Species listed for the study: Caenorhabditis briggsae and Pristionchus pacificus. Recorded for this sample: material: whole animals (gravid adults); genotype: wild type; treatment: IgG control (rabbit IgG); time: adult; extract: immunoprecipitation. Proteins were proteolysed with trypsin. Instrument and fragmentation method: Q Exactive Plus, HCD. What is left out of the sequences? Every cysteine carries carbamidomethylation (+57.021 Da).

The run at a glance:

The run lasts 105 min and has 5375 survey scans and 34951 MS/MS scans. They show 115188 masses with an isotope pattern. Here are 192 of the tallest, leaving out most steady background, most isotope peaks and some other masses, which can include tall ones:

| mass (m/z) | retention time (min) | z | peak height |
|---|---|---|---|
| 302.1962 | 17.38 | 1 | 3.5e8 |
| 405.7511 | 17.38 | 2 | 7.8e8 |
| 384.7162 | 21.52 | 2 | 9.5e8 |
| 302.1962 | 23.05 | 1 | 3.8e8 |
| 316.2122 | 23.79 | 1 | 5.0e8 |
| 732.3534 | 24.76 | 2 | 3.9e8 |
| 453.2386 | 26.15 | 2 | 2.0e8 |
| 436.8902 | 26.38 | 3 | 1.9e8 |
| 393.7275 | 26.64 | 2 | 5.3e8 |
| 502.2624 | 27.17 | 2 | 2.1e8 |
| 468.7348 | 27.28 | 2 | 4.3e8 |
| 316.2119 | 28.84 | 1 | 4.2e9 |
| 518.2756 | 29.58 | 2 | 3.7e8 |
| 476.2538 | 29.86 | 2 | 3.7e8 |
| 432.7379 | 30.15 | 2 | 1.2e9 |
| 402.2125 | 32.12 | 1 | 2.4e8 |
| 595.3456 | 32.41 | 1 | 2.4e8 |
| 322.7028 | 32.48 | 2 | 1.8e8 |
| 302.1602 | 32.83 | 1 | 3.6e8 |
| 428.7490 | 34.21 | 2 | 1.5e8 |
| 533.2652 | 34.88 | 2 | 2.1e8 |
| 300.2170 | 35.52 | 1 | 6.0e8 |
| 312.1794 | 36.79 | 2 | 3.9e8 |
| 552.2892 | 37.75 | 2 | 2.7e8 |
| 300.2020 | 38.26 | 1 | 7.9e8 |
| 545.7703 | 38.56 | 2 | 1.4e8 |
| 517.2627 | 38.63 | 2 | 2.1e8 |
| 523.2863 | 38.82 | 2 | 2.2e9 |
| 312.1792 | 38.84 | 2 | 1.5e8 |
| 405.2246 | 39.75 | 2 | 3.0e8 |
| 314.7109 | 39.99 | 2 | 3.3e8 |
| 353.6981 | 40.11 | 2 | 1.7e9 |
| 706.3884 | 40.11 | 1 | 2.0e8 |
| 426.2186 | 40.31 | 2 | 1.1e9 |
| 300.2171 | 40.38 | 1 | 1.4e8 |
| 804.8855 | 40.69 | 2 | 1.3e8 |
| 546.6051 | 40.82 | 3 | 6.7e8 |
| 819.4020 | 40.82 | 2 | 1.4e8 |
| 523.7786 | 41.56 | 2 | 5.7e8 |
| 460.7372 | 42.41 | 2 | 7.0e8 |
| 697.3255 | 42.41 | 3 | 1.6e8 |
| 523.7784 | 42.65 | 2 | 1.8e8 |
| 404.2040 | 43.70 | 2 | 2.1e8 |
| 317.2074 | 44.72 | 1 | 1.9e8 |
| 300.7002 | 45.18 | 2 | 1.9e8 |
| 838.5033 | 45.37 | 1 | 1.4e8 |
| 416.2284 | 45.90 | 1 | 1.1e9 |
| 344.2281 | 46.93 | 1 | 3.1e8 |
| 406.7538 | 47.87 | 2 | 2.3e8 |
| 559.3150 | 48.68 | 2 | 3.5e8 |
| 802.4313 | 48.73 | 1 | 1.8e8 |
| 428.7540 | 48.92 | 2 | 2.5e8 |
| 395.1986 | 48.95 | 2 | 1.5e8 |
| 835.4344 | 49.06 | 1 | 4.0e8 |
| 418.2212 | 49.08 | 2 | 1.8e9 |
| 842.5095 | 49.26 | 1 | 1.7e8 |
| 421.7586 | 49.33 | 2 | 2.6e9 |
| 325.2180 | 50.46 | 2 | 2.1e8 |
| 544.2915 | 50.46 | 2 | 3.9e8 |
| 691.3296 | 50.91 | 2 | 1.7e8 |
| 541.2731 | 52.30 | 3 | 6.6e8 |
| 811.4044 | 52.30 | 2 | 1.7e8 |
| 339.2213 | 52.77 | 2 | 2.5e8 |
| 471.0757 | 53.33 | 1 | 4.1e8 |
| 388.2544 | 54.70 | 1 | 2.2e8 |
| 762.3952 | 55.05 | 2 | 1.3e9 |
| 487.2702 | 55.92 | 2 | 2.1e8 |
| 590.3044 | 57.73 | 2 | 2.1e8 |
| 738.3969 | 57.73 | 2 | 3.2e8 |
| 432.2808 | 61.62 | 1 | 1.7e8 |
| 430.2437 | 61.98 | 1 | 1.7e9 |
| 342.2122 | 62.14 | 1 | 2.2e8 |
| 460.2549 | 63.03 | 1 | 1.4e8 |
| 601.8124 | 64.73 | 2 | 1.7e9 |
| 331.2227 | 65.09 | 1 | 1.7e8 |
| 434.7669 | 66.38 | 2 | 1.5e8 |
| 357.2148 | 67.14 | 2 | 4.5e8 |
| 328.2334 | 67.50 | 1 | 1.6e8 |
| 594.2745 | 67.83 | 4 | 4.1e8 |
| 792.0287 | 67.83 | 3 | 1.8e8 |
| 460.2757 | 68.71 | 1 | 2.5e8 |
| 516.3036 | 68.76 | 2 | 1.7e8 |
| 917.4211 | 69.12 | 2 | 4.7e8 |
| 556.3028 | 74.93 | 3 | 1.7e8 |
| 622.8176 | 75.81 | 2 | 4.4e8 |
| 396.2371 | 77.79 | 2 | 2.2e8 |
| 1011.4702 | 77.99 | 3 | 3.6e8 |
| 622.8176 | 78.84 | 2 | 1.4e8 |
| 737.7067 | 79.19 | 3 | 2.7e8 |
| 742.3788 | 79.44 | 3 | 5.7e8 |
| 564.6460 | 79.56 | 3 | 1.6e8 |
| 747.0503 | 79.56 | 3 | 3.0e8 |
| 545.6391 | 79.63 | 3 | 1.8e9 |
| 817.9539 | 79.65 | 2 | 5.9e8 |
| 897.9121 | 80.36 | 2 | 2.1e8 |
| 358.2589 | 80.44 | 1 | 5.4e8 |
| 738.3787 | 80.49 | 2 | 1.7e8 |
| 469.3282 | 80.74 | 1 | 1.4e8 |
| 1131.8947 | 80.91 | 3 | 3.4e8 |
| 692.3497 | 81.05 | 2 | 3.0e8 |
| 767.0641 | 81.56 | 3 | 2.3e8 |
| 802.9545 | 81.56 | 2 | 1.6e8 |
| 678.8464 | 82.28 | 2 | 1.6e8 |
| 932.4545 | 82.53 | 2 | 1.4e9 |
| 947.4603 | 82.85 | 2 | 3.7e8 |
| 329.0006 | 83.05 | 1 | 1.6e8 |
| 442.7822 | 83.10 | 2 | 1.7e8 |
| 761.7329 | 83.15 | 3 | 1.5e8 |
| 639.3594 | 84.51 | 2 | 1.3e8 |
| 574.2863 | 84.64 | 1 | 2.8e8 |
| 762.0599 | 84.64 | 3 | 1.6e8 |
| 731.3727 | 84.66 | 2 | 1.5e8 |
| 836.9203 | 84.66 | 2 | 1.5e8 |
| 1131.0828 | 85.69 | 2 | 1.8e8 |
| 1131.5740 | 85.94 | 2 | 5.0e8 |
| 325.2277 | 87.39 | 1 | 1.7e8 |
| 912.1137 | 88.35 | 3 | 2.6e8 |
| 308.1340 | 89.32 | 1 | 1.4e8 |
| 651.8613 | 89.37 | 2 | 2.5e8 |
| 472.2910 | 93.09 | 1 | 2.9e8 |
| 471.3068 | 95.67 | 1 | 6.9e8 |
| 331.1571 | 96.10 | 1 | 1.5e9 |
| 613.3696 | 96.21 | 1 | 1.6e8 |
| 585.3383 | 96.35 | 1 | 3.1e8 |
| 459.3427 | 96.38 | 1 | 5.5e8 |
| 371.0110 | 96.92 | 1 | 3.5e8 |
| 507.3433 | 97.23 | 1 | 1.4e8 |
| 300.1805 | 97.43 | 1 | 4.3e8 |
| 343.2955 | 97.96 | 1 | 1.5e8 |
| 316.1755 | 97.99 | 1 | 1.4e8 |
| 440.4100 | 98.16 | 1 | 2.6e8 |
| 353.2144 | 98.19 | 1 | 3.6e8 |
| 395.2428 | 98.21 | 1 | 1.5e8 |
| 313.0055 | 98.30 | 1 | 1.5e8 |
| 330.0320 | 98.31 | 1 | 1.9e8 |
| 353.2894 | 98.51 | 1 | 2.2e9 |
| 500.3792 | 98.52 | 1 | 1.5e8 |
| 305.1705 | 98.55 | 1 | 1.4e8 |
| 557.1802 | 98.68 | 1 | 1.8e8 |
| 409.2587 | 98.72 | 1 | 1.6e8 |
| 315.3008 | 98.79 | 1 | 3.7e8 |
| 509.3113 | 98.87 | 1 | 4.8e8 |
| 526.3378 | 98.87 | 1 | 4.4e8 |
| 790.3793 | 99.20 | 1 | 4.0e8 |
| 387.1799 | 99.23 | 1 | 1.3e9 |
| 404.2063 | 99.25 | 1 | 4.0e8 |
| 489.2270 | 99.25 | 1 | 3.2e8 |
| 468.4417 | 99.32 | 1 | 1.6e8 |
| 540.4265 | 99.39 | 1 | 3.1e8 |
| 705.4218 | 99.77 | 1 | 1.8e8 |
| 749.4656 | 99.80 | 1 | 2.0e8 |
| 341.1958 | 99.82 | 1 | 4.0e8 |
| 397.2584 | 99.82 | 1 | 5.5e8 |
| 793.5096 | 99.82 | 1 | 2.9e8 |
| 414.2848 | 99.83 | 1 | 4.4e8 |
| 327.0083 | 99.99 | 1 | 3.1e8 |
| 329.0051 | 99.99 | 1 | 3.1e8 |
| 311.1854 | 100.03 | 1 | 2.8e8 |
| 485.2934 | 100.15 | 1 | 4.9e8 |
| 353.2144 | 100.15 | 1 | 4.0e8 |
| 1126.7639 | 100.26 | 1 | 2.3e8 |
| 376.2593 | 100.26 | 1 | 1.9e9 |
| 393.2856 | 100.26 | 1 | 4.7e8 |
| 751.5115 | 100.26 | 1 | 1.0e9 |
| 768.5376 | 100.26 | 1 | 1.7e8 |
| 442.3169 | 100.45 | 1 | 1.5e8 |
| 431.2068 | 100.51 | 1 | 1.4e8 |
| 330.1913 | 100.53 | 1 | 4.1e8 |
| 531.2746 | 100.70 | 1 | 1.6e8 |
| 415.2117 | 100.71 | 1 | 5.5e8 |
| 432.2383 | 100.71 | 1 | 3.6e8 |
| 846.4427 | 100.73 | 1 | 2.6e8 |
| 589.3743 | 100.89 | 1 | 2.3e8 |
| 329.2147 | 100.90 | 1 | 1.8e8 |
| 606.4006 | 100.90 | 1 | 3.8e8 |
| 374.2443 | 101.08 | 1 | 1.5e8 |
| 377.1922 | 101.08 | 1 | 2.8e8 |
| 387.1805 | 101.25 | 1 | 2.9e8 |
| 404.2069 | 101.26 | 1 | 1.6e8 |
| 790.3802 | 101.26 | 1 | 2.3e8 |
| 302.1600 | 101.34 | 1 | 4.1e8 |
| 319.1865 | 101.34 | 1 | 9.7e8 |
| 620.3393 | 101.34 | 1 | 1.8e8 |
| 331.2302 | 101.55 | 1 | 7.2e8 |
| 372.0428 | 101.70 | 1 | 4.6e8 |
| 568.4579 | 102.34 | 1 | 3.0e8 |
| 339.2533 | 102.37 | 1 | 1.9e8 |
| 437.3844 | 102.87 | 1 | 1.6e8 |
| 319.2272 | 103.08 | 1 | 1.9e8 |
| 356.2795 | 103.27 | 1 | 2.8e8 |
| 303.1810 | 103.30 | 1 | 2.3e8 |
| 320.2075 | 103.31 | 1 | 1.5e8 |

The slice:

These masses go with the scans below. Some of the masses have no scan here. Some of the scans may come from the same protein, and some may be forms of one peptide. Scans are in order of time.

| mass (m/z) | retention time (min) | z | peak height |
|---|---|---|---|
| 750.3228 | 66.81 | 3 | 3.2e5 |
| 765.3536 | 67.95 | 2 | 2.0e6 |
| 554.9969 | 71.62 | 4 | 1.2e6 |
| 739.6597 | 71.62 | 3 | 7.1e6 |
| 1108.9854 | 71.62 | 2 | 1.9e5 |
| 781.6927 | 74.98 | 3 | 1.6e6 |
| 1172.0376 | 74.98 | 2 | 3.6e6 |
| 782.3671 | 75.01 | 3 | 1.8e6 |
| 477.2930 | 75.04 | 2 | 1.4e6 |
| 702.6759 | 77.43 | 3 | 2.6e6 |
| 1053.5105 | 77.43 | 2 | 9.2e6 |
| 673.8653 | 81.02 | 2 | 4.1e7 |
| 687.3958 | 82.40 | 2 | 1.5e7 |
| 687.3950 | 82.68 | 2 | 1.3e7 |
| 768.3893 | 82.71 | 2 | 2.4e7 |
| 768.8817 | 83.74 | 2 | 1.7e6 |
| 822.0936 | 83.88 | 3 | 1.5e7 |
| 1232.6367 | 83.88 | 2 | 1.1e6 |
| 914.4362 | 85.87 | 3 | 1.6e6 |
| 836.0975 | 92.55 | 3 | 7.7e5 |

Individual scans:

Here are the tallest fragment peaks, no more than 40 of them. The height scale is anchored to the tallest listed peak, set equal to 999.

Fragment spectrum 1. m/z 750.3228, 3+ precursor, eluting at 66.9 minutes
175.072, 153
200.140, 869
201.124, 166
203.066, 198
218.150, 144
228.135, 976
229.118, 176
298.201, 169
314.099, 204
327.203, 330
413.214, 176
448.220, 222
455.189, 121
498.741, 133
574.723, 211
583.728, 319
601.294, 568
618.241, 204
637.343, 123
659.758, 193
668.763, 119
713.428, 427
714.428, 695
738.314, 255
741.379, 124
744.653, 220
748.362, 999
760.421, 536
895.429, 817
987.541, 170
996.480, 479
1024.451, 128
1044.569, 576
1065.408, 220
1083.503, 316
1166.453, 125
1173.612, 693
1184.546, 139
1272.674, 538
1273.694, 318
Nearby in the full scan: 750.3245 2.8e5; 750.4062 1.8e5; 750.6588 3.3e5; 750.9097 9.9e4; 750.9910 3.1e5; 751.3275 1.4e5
Assigned peaks: a2 = 175.072 | b2 = 203.066 | b3-H2O = 314.099 | y3 = 413.214 | y7^2 = 448.220 | internal STHE = 455.189 | y8^2 = 498.741 | b9-H2O^2 = 574.723 | b9^2 = 583.728 | y5 = 601.294 | b10-H2O^2 = 618.241 | b11-H2O^2 = 668.763 | precursor-NH3^3 = 744.653 | y6 = 748.362 | y7 = 895.429 | y8 = 996.480 | b8 = 1065.408 | y9 = 1083.503 | b9 = 1166.453 | y10 = 1184.546
Call: DSEEKEW[Dioxidation]ETSTFFSTHEK [very low, 35%]
From: Uncharacterized protein (WBGene00277695, A0A2A6BJQ7, Pristionchus pacificus), if the peptide is right

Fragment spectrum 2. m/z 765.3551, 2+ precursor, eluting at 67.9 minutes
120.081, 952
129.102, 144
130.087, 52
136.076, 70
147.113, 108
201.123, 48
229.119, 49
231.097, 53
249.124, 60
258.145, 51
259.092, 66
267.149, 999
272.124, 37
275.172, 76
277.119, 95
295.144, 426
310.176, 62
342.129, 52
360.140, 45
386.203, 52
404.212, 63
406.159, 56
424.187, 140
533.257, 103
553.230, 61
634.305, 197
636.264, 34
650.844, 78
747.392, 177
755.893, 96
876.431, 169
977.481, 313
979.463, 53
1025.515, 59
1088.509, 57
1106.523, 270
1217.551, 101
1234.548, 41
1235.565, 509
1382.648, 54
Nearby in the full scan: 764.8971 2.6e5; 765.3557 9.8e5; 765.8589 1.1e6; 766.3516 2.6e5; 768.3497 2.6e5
Assigned peaks: F immonium = 120.081 | y1-H2O = 129.102 | y1-NH3 = 130.087 | y1 = 147.113 | internal ET = 231.097 | internal FE-CO = 249.124 | y2-NH3 = 258.145 | internal EE = 259.092 | a2 = 267.149 | y2 = 275.172 | internal FE = 277.119 | b2 = 295.144 | internal EET-H2O = 342.129 | internal EET = 360.140 | y3-H2O = 386.203 | y3 = 404.212 | internal FEE = 406.159 | b3 = 424.187 | y4 = 533.257 | b4 = 553.230 | y5 = 634.305 | b5-H2O = 636.264 | y6 = 747.392 | y7 = 876.431 | y8 = 977.481 | y9-H2O = 1088.509 | y9 = 1106.523 | y10-H2O = 1217.551 | y10 = 1235.565
Call: FFEETELTEEQK [very high, 99%]
From: Uncharacterized protein (WBGene00277695, A0A2A6BJQ7, Pristionchus pacificus)

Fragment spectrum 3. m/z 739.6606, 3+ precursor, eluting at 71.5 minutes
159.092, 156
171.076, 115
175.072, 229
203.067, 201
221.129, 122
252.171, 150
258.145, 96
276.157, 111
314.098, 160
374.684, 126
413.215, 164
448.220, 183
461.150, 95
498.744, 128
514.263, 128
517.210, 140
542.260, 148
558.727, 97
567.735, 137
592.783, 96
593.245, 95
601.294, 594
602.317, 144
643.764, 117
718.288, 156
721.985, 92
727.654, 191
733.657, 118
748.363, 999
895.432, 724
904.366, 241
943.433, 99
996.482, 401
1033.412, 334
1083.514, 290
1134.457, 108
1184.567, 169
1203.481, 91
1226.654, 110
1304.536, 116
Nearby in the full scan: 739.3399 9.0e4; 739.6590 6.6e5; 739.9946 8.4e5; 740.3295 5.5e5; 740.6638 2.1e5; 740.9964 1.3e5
Assigned peaks: W immonium = 159.092 | a2 = 175.072 | b2 = 203.067 | y2-H2O = 258.145 | y2 = 276.157 | b3-H2O = 314.098 | y6^2 = 374.684 | y3 = 413.215 | y7^2 = 448.220 | b4 = 461.150 | y8^2 = 498.744 | y4 = 514.263 | b8^2 = 517.210 | y9^2 = 542.260 | b9-H2O^2 = 558.727 | b9^2 = 567.735 | y10^2 = 592.783 | y5 = 601.294 | b6 = 718.288 | precursor-H2O^3 = 733.657 | y6 = 748.363 | y7 = 895.432 | b7 = 904.366 | y15^2 = 943.433 | y8 = 996.482 | b8 = 1033.412 | y9 = 1083.514 | b9 = 1134.457 | y10 = 1184.567 | b10-H2O = 1203.481 | b11-H2O = 1304.536
Call: DSEEKEWETSTFFSTHEK [very high, 99%]
From: Uncharacterized protein (WBGene00277695, A0A2A6BJQ7, Pristionchus pacificus)

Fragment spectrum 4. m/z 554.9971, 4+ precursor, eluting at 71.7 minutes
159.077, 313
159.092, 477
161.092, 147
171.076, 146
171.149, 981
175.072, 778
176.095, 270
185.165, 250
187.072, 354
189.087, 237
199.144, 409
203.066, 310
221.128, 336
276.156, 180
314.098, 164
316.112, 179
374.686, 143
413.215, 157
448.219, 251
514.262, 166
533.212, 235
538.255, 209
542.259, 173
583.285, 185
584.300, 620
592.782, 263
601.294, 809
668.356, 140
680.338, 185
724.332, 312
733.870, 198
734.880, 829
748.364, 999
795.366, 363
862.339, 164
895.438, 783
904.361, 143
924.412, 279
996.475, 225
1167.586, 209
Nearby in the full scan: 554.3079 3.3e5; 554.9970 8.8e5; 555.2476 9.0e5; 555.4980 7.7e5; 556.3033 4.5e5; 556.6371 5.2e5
Same neutral mass as scan 3, at another charge and at about the same time. Shared peaks include scan 3's y5, y6, y6^2, y7, y7^2, y8, y9^2 and y10^2.
Assigned peaks: W immonium = 159.092 | internal TS-CO = 161.092 | internal TS-H2O = 171.076 | a2 = 175.072 | internal TS = 189.087 | b2 = 203.066 | y2 = 276.156 | b3-H2O = 314.098 | y6^2 = 374.686 | y3 = 413.215 | y7^2 = 448.219 | y4 = 514.262 | y9^2 = 542.259 | y5-H2O = 583.285 | y10^2 = 592.782 | y5 = 601.294 | y6 = 748.364 | y7 = 895.438 | b7 = 904.361 | y8 = 996.475
Call: DSEEKEWETSTFFSTHEK [very high, 99%]
From: Uncharacterized protein (WBGene00277695, A0A2A6BJQ7, Pristionchus pacificus)

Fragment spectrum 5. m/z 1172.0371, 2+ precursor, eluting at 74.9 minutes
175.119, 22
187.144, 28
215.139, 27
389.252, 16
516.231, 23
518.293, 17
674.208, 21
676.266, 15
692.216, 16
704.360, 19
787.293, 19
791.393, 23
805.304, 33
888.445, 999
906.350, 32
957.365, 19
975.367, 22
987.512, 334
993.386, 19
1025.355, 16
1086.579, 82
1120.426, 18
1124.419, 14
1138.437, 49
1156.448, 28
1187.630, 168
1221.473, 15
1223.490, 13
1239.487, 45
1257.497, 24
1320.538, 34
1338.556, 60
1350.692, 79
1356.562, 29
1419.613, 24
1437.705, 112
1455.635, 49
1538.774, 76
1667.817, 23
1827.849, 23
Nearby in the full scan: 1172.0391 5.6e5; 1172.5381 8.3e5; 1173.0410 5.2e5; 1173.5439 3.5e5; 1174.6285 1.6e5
Assigned peaks: y1 = 175.119 | a2 = 187.144 | b2 = 215.139 | y3 = 389.252 | b5 = 516.231 | y4 = 518.293 | b6 = 676.266 | y6 = 704.360 | b7-H2O = 787.293 | y7 = 791.393 | b7 = 805.304 | y8 = 888.445 | b8 = 906.350 | b9-H2O = 975.367 | y9 = 987.512 | b9 = 993.386 | y10 = 1086.579 | b10-H2O = 1138.437 | b10 = 1156.448 | y11 = 1187.630 | b11-H2O = 1239.487 | b11 = 1257.497 | b12-H2O = 1338.556 | y12 = 1350.692 | b12 = 1356.562 | b13 = 1455.635 | y14 = 1538.774 | y15 = 1667.817 | y16 = 1827.849
Call: TLEGDCETSYTVVPSGEETLR [very high, 99%]
From: Uncharacterized protein (WBGene00277695, A0A2A6BJQ7, Pristionchus pacificus)

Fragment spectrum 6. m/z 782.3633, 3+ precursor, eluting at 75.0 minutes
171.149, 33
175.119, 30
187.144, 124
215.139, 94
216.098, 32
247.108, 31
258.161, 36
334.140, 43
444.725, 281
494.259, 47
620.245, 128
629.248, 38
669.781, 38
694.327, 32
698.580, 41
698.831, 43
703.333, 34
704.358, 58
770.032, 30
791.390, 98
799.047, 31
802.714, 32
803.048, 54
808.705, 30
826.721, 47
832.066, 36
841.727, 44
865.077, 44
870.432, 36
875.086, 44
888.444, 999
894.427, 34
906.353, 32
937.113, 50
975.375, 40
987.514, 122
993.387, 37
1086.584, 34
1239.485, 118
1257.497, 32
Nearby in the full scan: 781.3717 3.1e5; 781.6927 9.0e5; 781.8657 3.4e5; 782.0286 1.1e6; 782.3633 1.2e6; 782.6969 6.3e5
Assigned peaks: y1 = 175.119 | a2 = 187.144 | b2 = 215.139 | y8^2 = 444.725 | y9^2 = 494.259 | y6 = 704.358 | y7 = 791.390 | y8-H2O = 870.432 | y8 = 888.444 | b8 = 906.353 | b9-H2O = 975.375 | y9 = 987.514 | b9 = 993.387 | y10 = 1086.584 | b11-H2O = 1239.485 | b11 = 1257.497
Call: TLEGDCETSYTVVPSGEETLR isolated at M+2 [high, 90%]
From: Uncharacterized protein (WBGene00277695, A0A2A6BJQ7, Pristionchus pacificus)

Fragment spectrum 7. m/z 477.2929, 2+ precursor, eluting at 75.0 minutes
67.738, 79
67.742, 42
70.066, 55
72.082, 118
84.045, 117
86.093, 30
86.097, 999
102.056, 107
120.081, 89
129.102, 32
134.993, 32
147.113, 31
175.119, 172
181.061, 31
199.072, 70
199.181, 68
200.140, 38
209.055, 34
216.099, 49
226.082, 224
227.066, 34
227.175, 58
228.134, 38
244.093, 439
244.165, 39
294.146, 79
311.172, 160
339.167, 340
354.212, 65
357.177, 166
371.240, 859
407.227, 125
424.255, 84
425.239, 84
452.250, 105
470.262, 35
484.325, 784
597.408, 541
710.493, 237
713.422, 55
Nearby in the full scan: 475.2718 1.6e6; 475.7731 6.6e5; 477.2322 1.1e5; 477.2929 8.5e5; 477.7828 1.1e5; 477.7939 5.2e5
Assigned peaks: P immonium = 70.066 | V immonium = 72.082 | E-H2O immonium = 84.045 | L/I immonium = 86.097 | a1 = 102.056 | y1 = 175.119 | internal LL-CO = 199.181 | internal NL-CO = 200.140 | a2 = 216.099 | b2-H2O = 226.082 | b2-NH3 = 227.066 | internal LL = 227.175 | internal NL = 228.134 | b2 = 244.093 | b3-H2O = 339.167 | y3-NH3 = 354.212 | b3 = 357.177 | y3 = 371.240 | b4-H2O = 452.250 | b4 = 470.262 | y4 = 484.325 | y5 = 597.408 | y6 = 710.493
Call: ENLLLPVR [very high, 99%]
From: Uncharacterized protein (WBGene00277695, A0A2A6BJQ7, Pristionchus pacificus)

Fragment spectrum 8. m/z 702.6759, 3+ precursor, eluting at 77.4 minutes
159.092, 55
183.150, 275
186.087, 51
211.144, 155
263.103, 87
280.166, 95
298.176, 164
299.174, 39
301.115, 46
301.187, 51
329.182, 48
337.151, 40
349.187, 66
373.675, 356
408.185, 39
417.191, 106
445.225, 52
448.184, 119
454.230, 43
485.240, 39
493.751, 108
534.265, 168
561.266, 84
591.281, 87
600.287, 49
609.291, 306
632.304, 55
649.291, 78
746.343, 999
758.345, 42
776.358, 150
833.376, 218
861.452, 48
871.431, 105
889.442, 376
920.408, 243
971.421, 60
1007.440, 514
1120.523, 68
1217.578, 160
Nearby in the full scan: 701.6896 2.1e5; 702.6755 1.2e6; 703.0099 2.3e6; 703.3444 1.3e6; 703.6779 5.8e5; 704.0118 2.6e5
Assigned peaks: internal LP-CO = 183.150 | internal GQ = 186.087 | internal LP = 211.144 | b2 = 263.103 | internal PIS-H2O = 280.166 | internal PIS = 298.176 | internal DGQ = 301.115 | internal IASG = 329.182 | y7^2 = 373.675 | y8-H2O^2 = 408.185 | y8^2 = 417.191 | b4 = 448.184 | y5 = 534.265 | b5 = 561.266 | y12-H2O^2 = 600.287 | y12^2 = 609.291 | b6 = 632.304 | y6 = 649.291 | y7 = 746.343 | b8-H2O = 758.345 | b8 = 776.358 | y8 = 833.376 | a9 = 861.452 | b9-H2O = 871.431 | b9 = 889.442 | y9 = 920.408 | y10 = 1007.440 | y11 = 1120.523 | y12 = 1217.578
Call: FDGQIASGLPISSSPDNSASR [very high, 99%]
From: Uncharacterized protein (WBGene00277695, A0A2A6BJQ7, Pristionchus pacificus)

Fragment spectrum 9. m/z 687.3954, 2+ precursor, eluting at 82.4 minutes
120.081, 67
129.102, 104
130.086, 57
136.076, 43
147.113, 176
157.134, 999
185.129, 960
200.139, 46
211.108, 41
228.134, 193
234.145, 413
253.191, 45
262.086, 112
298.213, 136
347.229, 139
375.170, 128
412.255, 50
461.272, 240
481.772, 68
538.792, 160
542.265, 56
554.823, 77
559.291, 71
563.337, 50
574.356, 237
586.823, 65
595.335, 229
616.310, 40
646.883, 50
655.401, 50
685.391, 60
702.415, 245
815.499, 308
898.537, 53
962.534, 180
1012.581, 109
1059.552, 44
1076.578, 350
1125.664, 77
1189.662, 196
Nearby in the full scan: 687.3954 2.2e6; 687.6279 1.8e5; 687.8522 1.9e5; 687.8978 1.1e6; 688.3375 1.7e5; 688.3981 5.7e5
Assigned peaks: y1-H2O = 129.102 | y1-NH3 = 130.086 | y1 = 147.113 | a2 = 157.134 | b2 = 185.129 | internal LN-CO = 200.139 | internal LN = 228.134 | y2 = 234.145 | internal NM[Oxidation] = 262.086 | b3 = 298.213 | y3 = 347.229 | internal LNM[Oxidation] = 375.170 | b4 = 412.255 | y4 = 461.272 | y8^2 = 481.772 | y9^2 = 538.792 | b5-NH3 = 542.265 | b5 = 559.291 | y10-CH4SO^2 = 563.337 | y5 = 574.356 | y10-NH3^2 = 586.823 | y10^2 = 595.335 | y6-NH3 = 685.391 | y6 = 702.415 | y7 = 815.499 | y8-CH4SO = 898.537 | y8 = 962.534 | y9-CH4SO = 1012.581 | y9-NH3 = 1059.552 | y9 = 1076.578 | y10-CH4SO = 1125.664 | y10 = 1189.662
Call: AILNM[Oxidation]LQLNLSK [very high, 99%]
From: Uncharacterized protein (WBGene00277695, A0A2A6BJQ7, Pristionchus pacificus)

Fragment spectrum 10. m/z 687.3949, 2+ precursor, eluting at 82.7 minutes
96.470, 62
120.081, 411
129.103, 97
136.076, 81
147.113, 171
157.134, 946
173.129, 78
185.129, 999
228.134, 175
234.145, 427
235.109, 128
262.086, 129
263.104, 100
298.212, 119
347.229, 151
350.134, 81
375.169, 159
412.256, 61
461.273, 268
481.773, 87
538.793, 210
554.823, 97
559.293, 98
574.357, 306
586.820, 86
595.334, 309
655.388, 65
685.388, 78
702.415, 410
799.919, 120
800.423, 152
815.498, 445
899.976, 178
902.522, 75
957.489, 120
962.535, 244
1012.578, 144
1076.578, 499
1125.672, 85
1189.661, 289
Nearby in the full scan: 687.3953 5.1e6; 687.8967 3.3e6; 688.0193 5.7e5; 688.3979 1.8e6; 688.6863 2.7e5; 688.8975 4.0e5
The same precursor as scan 9 and at about the same time. Recurring here: scan 9's y6, y7, y8, y8^2, y9, y9^2, y10 and y10^2.
Assigned peaks: y1-H2O = 129.103 | y1 = 147.113 | a2 = 157.134 | b2 = 185.129 | internal LN = 228.134 | y2 = 234.145 | internal NM[Oxidation] = 262.086 | b3 = 298.212 | y3 = 347.229 | internal LNM[Oxidation] = 375.169 | b4 = 412.256 | y4 = 461.273 | y8^2 = 481.773 | y9^2 = 538.793 | b5 = 559.293 | y5 = 574.357 | y10-NH3^2 = 586.820 | y10^2 = 595.334 | y6-NH3 = 685.388 | y6 = 702.415 | y7 = 815.498 | y8 = 962.535 | y9-CH4SO = 1012.578 | y9 = 1076.578 | y10 = 1189.661
Call: AILNM[Oxidation]LQLNLSK [very high, 99%]
From: Uncharacterized protein (WBGene00277695, A0A2A6BJQ7, Pristionchus pacificus)

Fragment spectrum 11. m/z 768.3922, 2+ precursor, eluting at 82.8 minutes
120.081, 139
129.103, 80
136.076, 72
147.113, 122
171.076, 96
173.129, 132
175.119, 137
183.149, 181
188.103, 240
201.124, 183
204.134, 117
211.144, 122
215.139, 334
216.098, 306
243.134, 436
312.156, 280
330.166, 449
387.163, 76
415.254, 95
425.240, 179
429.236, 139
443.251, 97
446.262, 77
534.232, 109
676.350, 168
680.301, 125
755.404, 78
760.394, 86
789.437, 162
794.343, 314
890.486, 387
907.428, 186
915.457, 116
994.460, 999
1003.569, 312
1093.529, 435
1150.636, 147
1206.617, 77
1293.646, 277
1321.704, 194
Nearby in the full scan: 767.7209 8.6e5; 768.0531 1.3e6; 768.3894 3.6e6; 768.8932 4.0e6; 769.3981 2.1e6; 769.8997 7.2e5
Assigned peaks: F immonium = 120.081 | internal SL-CO = 173.129 | y1 = 175.119 | internal SL = 201.124 | a2 = 215.139 | b2 = 243.134 | b3-H2O = 312.156 | b3 = 330.166 | y3-NH3 = 387.163 | a4 = 415.254 | b4-H2O = 425.240 | internal ESLV = 429.236 | b4 = 443.251 | y5 = 680.301 | y6 = 794.343 | y7 = 907.428 | y8 = 994.460 | y9 = 1093.529 | y10 = 1206.617 | y11 = 1293.646
Call: IESLVSLNFENDR [very high, 99%]
From: Uncharacterized protein (WBGene00277695, A0A2A6BJQ7, Pristionchus pacificus)

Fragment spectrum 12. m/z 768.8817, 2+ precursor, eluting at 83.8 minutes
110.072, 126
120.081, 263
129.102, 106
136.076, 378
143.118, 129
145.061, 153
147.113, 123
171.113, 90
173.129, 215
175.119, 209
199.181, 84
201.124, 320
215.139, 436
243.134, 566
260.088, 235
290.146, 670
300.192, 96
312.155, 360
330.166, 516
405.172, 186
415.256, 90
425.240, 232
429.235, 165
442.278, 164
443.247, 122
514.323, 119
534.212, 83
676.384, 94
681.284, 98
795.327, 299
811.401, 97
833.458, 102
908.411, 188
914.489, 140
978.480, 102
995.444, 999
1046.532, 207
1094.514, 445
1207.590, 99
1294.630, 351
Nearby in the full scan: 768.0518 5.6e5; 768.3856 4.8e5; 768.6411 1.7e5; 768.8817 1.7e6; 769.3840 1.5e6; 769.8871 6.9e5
Relative to scan 11, the neutral mass is about 0.98 Da heavier. Recurring here: that scan's b2, b3, b4 and y1. Shifted by that mass: that scan's y5 to 681.284, y6 to 795.327, y7 to 908.411, y8 to 995.444, y9 to 1094.514.
Assigned peaks: F immonium = 120.081 | internal SL-CO = 173.129 | y1 = 175.119 | internal SL = 201.124 | a2 = 215.139 | b2 = 243.134 | y2 = 290.146 | internal SLV = 300.192 | b3-H2O = 312.155 | b3 = 330.166 | y3 = 405.172 | a4 = 415.256 | b4-H2O = 425.240 | internal ESLV = 429.235 | b4 = 443.247 | y4 = 534.212 | y5 = 681.284 | y6 = 795.327 | y7 = 908.411 | y8 = 995.444 | y9 = 1094.514 | y10 = 1207.590 | y11 = 1294.630
Call: IESLVSLNFEN[Deamidated]DR [very high, 99%]
From: Uncharacterized protein (WBGene00277695, A0A2A6BJQ7, Pristionchus pacificus)

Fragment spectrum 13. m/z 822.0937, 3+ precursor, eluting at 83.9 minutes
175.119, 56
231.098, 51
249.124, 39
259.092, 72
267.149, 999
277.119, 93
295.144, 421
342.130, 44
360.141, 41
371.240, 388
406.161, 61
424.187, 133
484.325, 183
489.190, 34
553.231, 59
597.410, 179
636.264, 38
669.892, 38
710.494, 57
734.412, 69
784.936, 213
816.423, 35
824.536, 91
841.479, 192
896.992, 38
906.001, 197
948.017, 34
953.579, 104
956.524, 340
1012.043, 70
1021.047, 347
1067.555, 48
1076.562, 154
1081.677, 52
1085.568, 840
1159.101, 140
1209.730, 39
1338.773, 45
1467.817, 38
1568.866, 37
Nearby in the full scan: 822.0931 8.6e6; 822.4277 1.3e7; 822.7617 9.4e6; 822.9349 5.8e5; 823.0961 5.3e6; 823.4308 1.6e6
Against scan 2, the neutral mass is about 934.56 Da heavier. The peaks in common include that scan's b2, b3 and b4. Moved by the same mass: scan 2's y1 to 1081.677 (y9 here), y2 to 1209.730 (y10 here), y3 to 1338.773 (y11 here), y4 to 1467.817 (y12 here), y5 to 1568.866 (y13 here).
Assigned peaks: y1 = 175.119 | internal ET = 231.098 | internal FE-CO = 249.124 | internal EE = 259.092 | a2 = 267.149 | internal FE = 277.119 | b2 = 295.144 | internal EET-H2O = 342.130 | internal EET = 360.141 | y3 = 371.240 | internal FEE = 406.161 | b3 = 424.187 | y4 = 484.325 | b4 = 553.231 | y5 = 597.410 | b5-H2O = 636.264 | y11^2 = 669.892 | y6 = 710.494 | y12^2 = 734.412 | y13^2 = 784.936 | precursor-NH3^3 = 816.423 | y7 = 824.536 | y14^2 = 841.479 | y15-H2O^2 = 896.992 | y15^2 = 906.001 | y16-NH3^2 = 948.017 | y8 = 953.579 | y16^2 = 956.524 | y17-H2O^2 = 1012.043 | y17^2 = 1021.047 | y18-H2O^2 = 1076.562 | y9 = 1081.677 | y18^2 = 1085.568 | y19^2 = 1159.101 | y10 = 1209.730 | y11 = 1338.773 | y12 = 1467.817 | y13 = 1568.866
Call: FFEETELTEEQKENLLLPVR [very high, 99%]
From: Uncharacterized protein (WBGene00277695, A0A2A6BJQ7, Pristionchus pacificus)

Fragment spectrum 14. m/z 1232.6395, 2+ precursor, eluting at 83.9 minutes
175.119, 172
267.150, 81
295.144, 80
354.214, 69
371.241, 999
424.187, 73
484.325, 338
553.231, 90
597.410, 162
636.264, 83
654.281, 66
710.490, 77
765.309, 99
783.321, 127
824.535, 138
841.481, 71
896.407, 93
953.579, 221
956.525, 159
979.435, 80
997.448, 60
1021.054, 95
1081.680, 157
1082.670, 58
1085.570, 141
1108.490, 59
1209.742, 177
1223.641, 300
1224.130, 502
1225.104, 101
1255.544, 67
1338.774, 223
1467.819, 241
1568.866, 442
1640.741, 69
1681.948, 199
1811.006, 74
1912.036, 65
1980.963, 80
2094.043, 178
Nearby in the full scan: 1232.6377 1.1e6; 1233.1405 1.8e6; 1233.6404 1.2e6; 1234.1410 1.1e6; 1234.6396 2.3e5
Same neutral mass as scan 13, in a different charge state and at about the same time. The peaks in common include scan 13's y10, y11, y12, y13, y14^2, y16^2, y17^2 and y18^2.
Assigned peaks: y1 = 175.119 | a2 = 267.150 | b2 = 295.144 | y3-NH3 = 354.214 | y3 = 371.241 | b3 = 424.187 | y4 = 484.325 | b4 = 553.231 | y5 = 597.410 | b5-H2O = 636.264 | b5 = 654.281 | y6 = 710.490 | b6-H2O = 765.309 | b6 = 783.321 | y7 = 824.535 | y14^2 = 841.481 | b7 = 896.407 | y8 = 953.579 | y16^2 = 956.525 | b8-H2O = 979.435 | b8 = 997.448 | y17^2 = 1021.054 | y9 = 1081.680 | y18^2 = 1085.570 | b9-H2O = 1108.490 | y10 = 1209.742 | precursor-H2O^2 = 1223.641 | precursor-NH3^2 = 1224.130 | b10 = 1255.544 | y11 = 1338.774 | y12 = 1467.819 | y13 = 1568.866 | b13 = 1640.741 | y14 = 1681.948 | y15 = 1811.006 | y16 = 1912.036 | b16 = 1980.963 | b17 = 2094.043
Call: FFEETELTEEQKENLLLPVR [very high, 99%]
From: Uncharacterized protein (WBGene00277695, A0A2A6BJQ7, Pristionchus pacificus)

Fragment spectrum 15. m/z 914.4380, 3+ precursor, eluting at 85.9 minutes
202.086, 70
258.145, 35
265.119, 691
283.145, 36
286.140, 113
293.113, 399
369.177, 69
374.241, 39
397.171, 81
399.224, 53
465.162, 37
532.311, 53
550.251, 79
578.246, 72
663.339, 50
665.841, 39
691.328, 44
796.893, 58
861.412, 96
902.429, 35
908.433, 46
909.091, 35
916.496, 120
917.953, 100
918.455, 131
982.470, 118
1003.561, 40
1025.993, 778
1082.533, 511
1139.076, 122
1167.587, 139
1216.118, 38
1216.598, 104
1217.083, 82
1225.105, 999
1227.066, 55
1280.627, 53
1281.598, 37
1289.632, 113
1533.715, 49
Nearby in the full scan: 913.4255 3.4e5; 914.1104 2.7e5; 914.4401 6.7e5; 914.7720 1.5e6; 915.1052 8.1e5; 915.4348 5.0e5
Assigned peaks: y5-NH3^2 = 258.145 | a2 = 265.119 | internal N[Deamidated]GL = 286.140 | b2 = 293.113 | y3 = 374.241 | internal N[Deamidated]GLI = 399.224 | b4 = 465.162 | y5 = 532.311 | a5 = 550.251 | b5 = 578.246 | a6 = 663.339 | y11^2 = 665.841 | b6 = 691.328 | y13^2 = 796.893 | y14^2 = 861.412 | precursor-H2O^3 = 908.433 | y8 = 916.496 | y15^2 = 917.953 | y15^2 M+1 = 918.455 | y16^2 = 982.470 | y17^2 = 1025.993 | y18^2 = 1082.533 | y19^2 = 1139.076 | y20^2 = 1167.587 | y21-NH3^2 = 1216.598 | y21^2 = 1225.105 | y22-H2O^2 = 1280.627 | y22^2 = 1289.632
Call: YEN[Deamidated]GLISEIEFDREEPTWSANIK [very high, 99%]
From: Uncharacterized protein (WBGene00277695, A0A2A6BJQ7, Pristionchus pacificus)

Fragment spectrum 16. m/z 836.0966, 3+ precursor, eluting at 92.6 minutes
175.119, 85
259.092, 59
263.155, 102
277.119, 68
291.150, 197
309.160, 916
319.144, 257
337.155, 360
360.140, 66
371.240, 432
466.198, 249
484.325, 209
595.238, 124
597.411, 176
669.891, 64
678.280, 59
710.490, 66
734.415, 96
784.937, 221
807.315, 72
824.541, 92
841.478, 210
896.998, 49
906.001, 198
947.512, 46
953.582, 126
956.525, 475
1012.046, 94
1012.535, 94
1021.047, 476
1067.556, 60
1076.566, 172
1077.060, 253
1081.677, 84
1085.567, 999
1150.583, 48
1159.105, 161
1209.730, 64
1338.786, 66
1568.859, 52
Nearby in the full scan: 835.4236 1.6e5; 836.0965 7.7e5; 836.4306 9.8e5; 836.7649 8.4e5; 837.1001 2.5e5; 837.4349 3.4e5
Against scan 14, the neutral mass is about 42.00 Da heavier. Shared peaks include scan 14's y9, y10, y11, y13, y14^2, y16^2, y17^2 and y18^2. Shifted by that mass: scan 14's b2 to 337.155, b3 to 466.198, b4 to 595.238.
Assigned peaks: y1 = 175.119 | internal EE = 259.092 | internal FE = 277.119 | a2 = 309.160 | b2-H2O = 319.144 | b2 = 337.155 | internal EET = 360.140 | y3 = 371.240 | b3 = 466.198 | y4 = 484.325 | b4 = 595.238 | y5 = 597.411 | y11^2 = 669.891 | b5-H2O = 678.280 | y6 = 710.490 | y12^2 = 734.415 | y13^2 = 784.937 | b6-H2O = 807.315 | y7 = 824.541 | y14^2 = 841.478 | y15-H2O^2 = 896.998 | y15^2 = 906.001 | y16-H2O^2 = 947.512 | y8 = 953.582 | y16^2 = 956.525 | y17-H2O^2 = 1012.046 | y17-NH3^2 = 1012.535 | y17^2 = 1021.047 | y18-H2O^2 = 1076.566 | y18-NH3^2 = 1077.060 | y9 = 1081.677 | y18^2 = 1085.567 | y19-NH3^2 = 1150.583 | y19^2 = 1159.105 | y10 = 1209.730 | y11 = 1338.786 | y13 = 1568.859
Call: [Acetyl]-FFEETELTEEQKENLLLPVR [high, 85%]
From: Uncharacterized protein (WBGene00277695, A0A2A6BJQ7, Pristionchus pacificus)

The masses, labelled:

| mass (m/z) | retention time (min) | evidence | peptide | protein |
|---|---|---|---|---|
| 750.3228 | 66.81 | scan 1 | DSEEKEW[Dioxidation]ETSTFFSTHEK (only a guess) | Uncharacterized protein (A0A2A6BJQ7), if the peptide is right |
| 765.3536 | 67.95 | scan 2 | FFEETELTEEQK | Uncharacterized protein (A0A2A6BJQ7) |
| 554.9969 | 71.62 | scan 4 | DSEEKEWETSTFFSTHEK | Uncharacterized protein (A0A2A6BJQ7) |
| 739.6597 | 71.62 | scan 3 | DSEEKEWETSTFFSTHEK | Uncharacterized protein (A0A2A6BJQ7) |
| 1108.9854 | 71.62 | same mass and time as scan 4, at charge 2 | DSEEKEWETSTFFSTHEK | Uncharacterized protein (A0A2A6BJQ7) |
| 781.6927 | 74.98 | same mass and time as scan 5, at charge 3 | TLEGDCETSYTVVPSGEETLR | Uncharacterized protein (A0A2A6BJQ7) |
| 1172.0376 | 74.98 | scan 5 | TLEGDCETSYTVVPSGEETLR | Uncharacterized protein (A0A2A6BJQ7) |
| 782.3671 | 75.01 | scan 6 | TLEGDCETSYTVVPSGEETLR isolated at M+2 | Uncharacterized protein (A0A2A6BJQ7) |
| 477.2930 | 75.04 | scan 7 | ENLLLPVR | Uncharacterized protein (A0A2A6BJQ7) |
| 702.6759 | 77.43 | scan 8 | FDGQIASGLPISSSPDNSASR | Uncharacterized protein (A0A2A6BJQ7) |
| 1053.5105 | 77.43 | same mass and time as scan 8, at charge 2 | FDGQIASGLPISSSPDNSASR | Uncharacterized protein (A0A2A6BJQ7) |
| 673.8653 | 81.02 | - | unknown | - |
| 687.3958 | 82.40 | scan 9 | AILNM[Oxidation]LQLNLSK | Uncharacterized protein (A0A2A6BJQ7) |
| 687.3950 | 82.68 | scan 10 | AILNM[Oxidation]LQLNLSK | Uncharacterized protein (A0A2A6BJQ7) |
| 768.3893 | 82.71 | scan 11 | IESLVSLNFENDR | Uncharacterized protein (A0A2A6BJQ7) |
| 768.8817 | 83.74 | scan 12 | IESLVSLNFEN[Deamidated]DR | Uncharacterized protein (A0A2A6BJQ7) |
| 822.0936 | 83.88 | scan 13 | FFEETELTEEQKENLLLPVR | Uncharacterized protein (A0A2A6BJQ7) |
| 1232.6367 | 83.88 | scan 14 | FFEETELTEEQKENLLLPVR | Uncharacterized protein (A0A2A6BJQ7) |
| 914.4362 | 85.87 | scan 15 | YEN[Deamidated]GLISEIEFDREEPTWSANIK | Uncharacterized protein (A0A2A6BJQ7) |
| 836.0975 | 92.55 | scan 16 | [Acetyl]-FFEETELTEEQKENLLLPVR | Uncharacterized protein (A0A2A6BJQ7) |

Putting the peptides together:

- Scans 2, 3, 4, 5, 6, 7, 8, 9, 10, 11, 12, 13, 14, 15 and 16: 9 peptides of Uncharacterized protein (WBGene00277695, A0A2A6BJQ7, Pristionchus pacificus). These scans cover residues 41-74, 102-121, 124-146, 148-159 and 172-210 of its 1660 residues. Scan 1 may belong here too.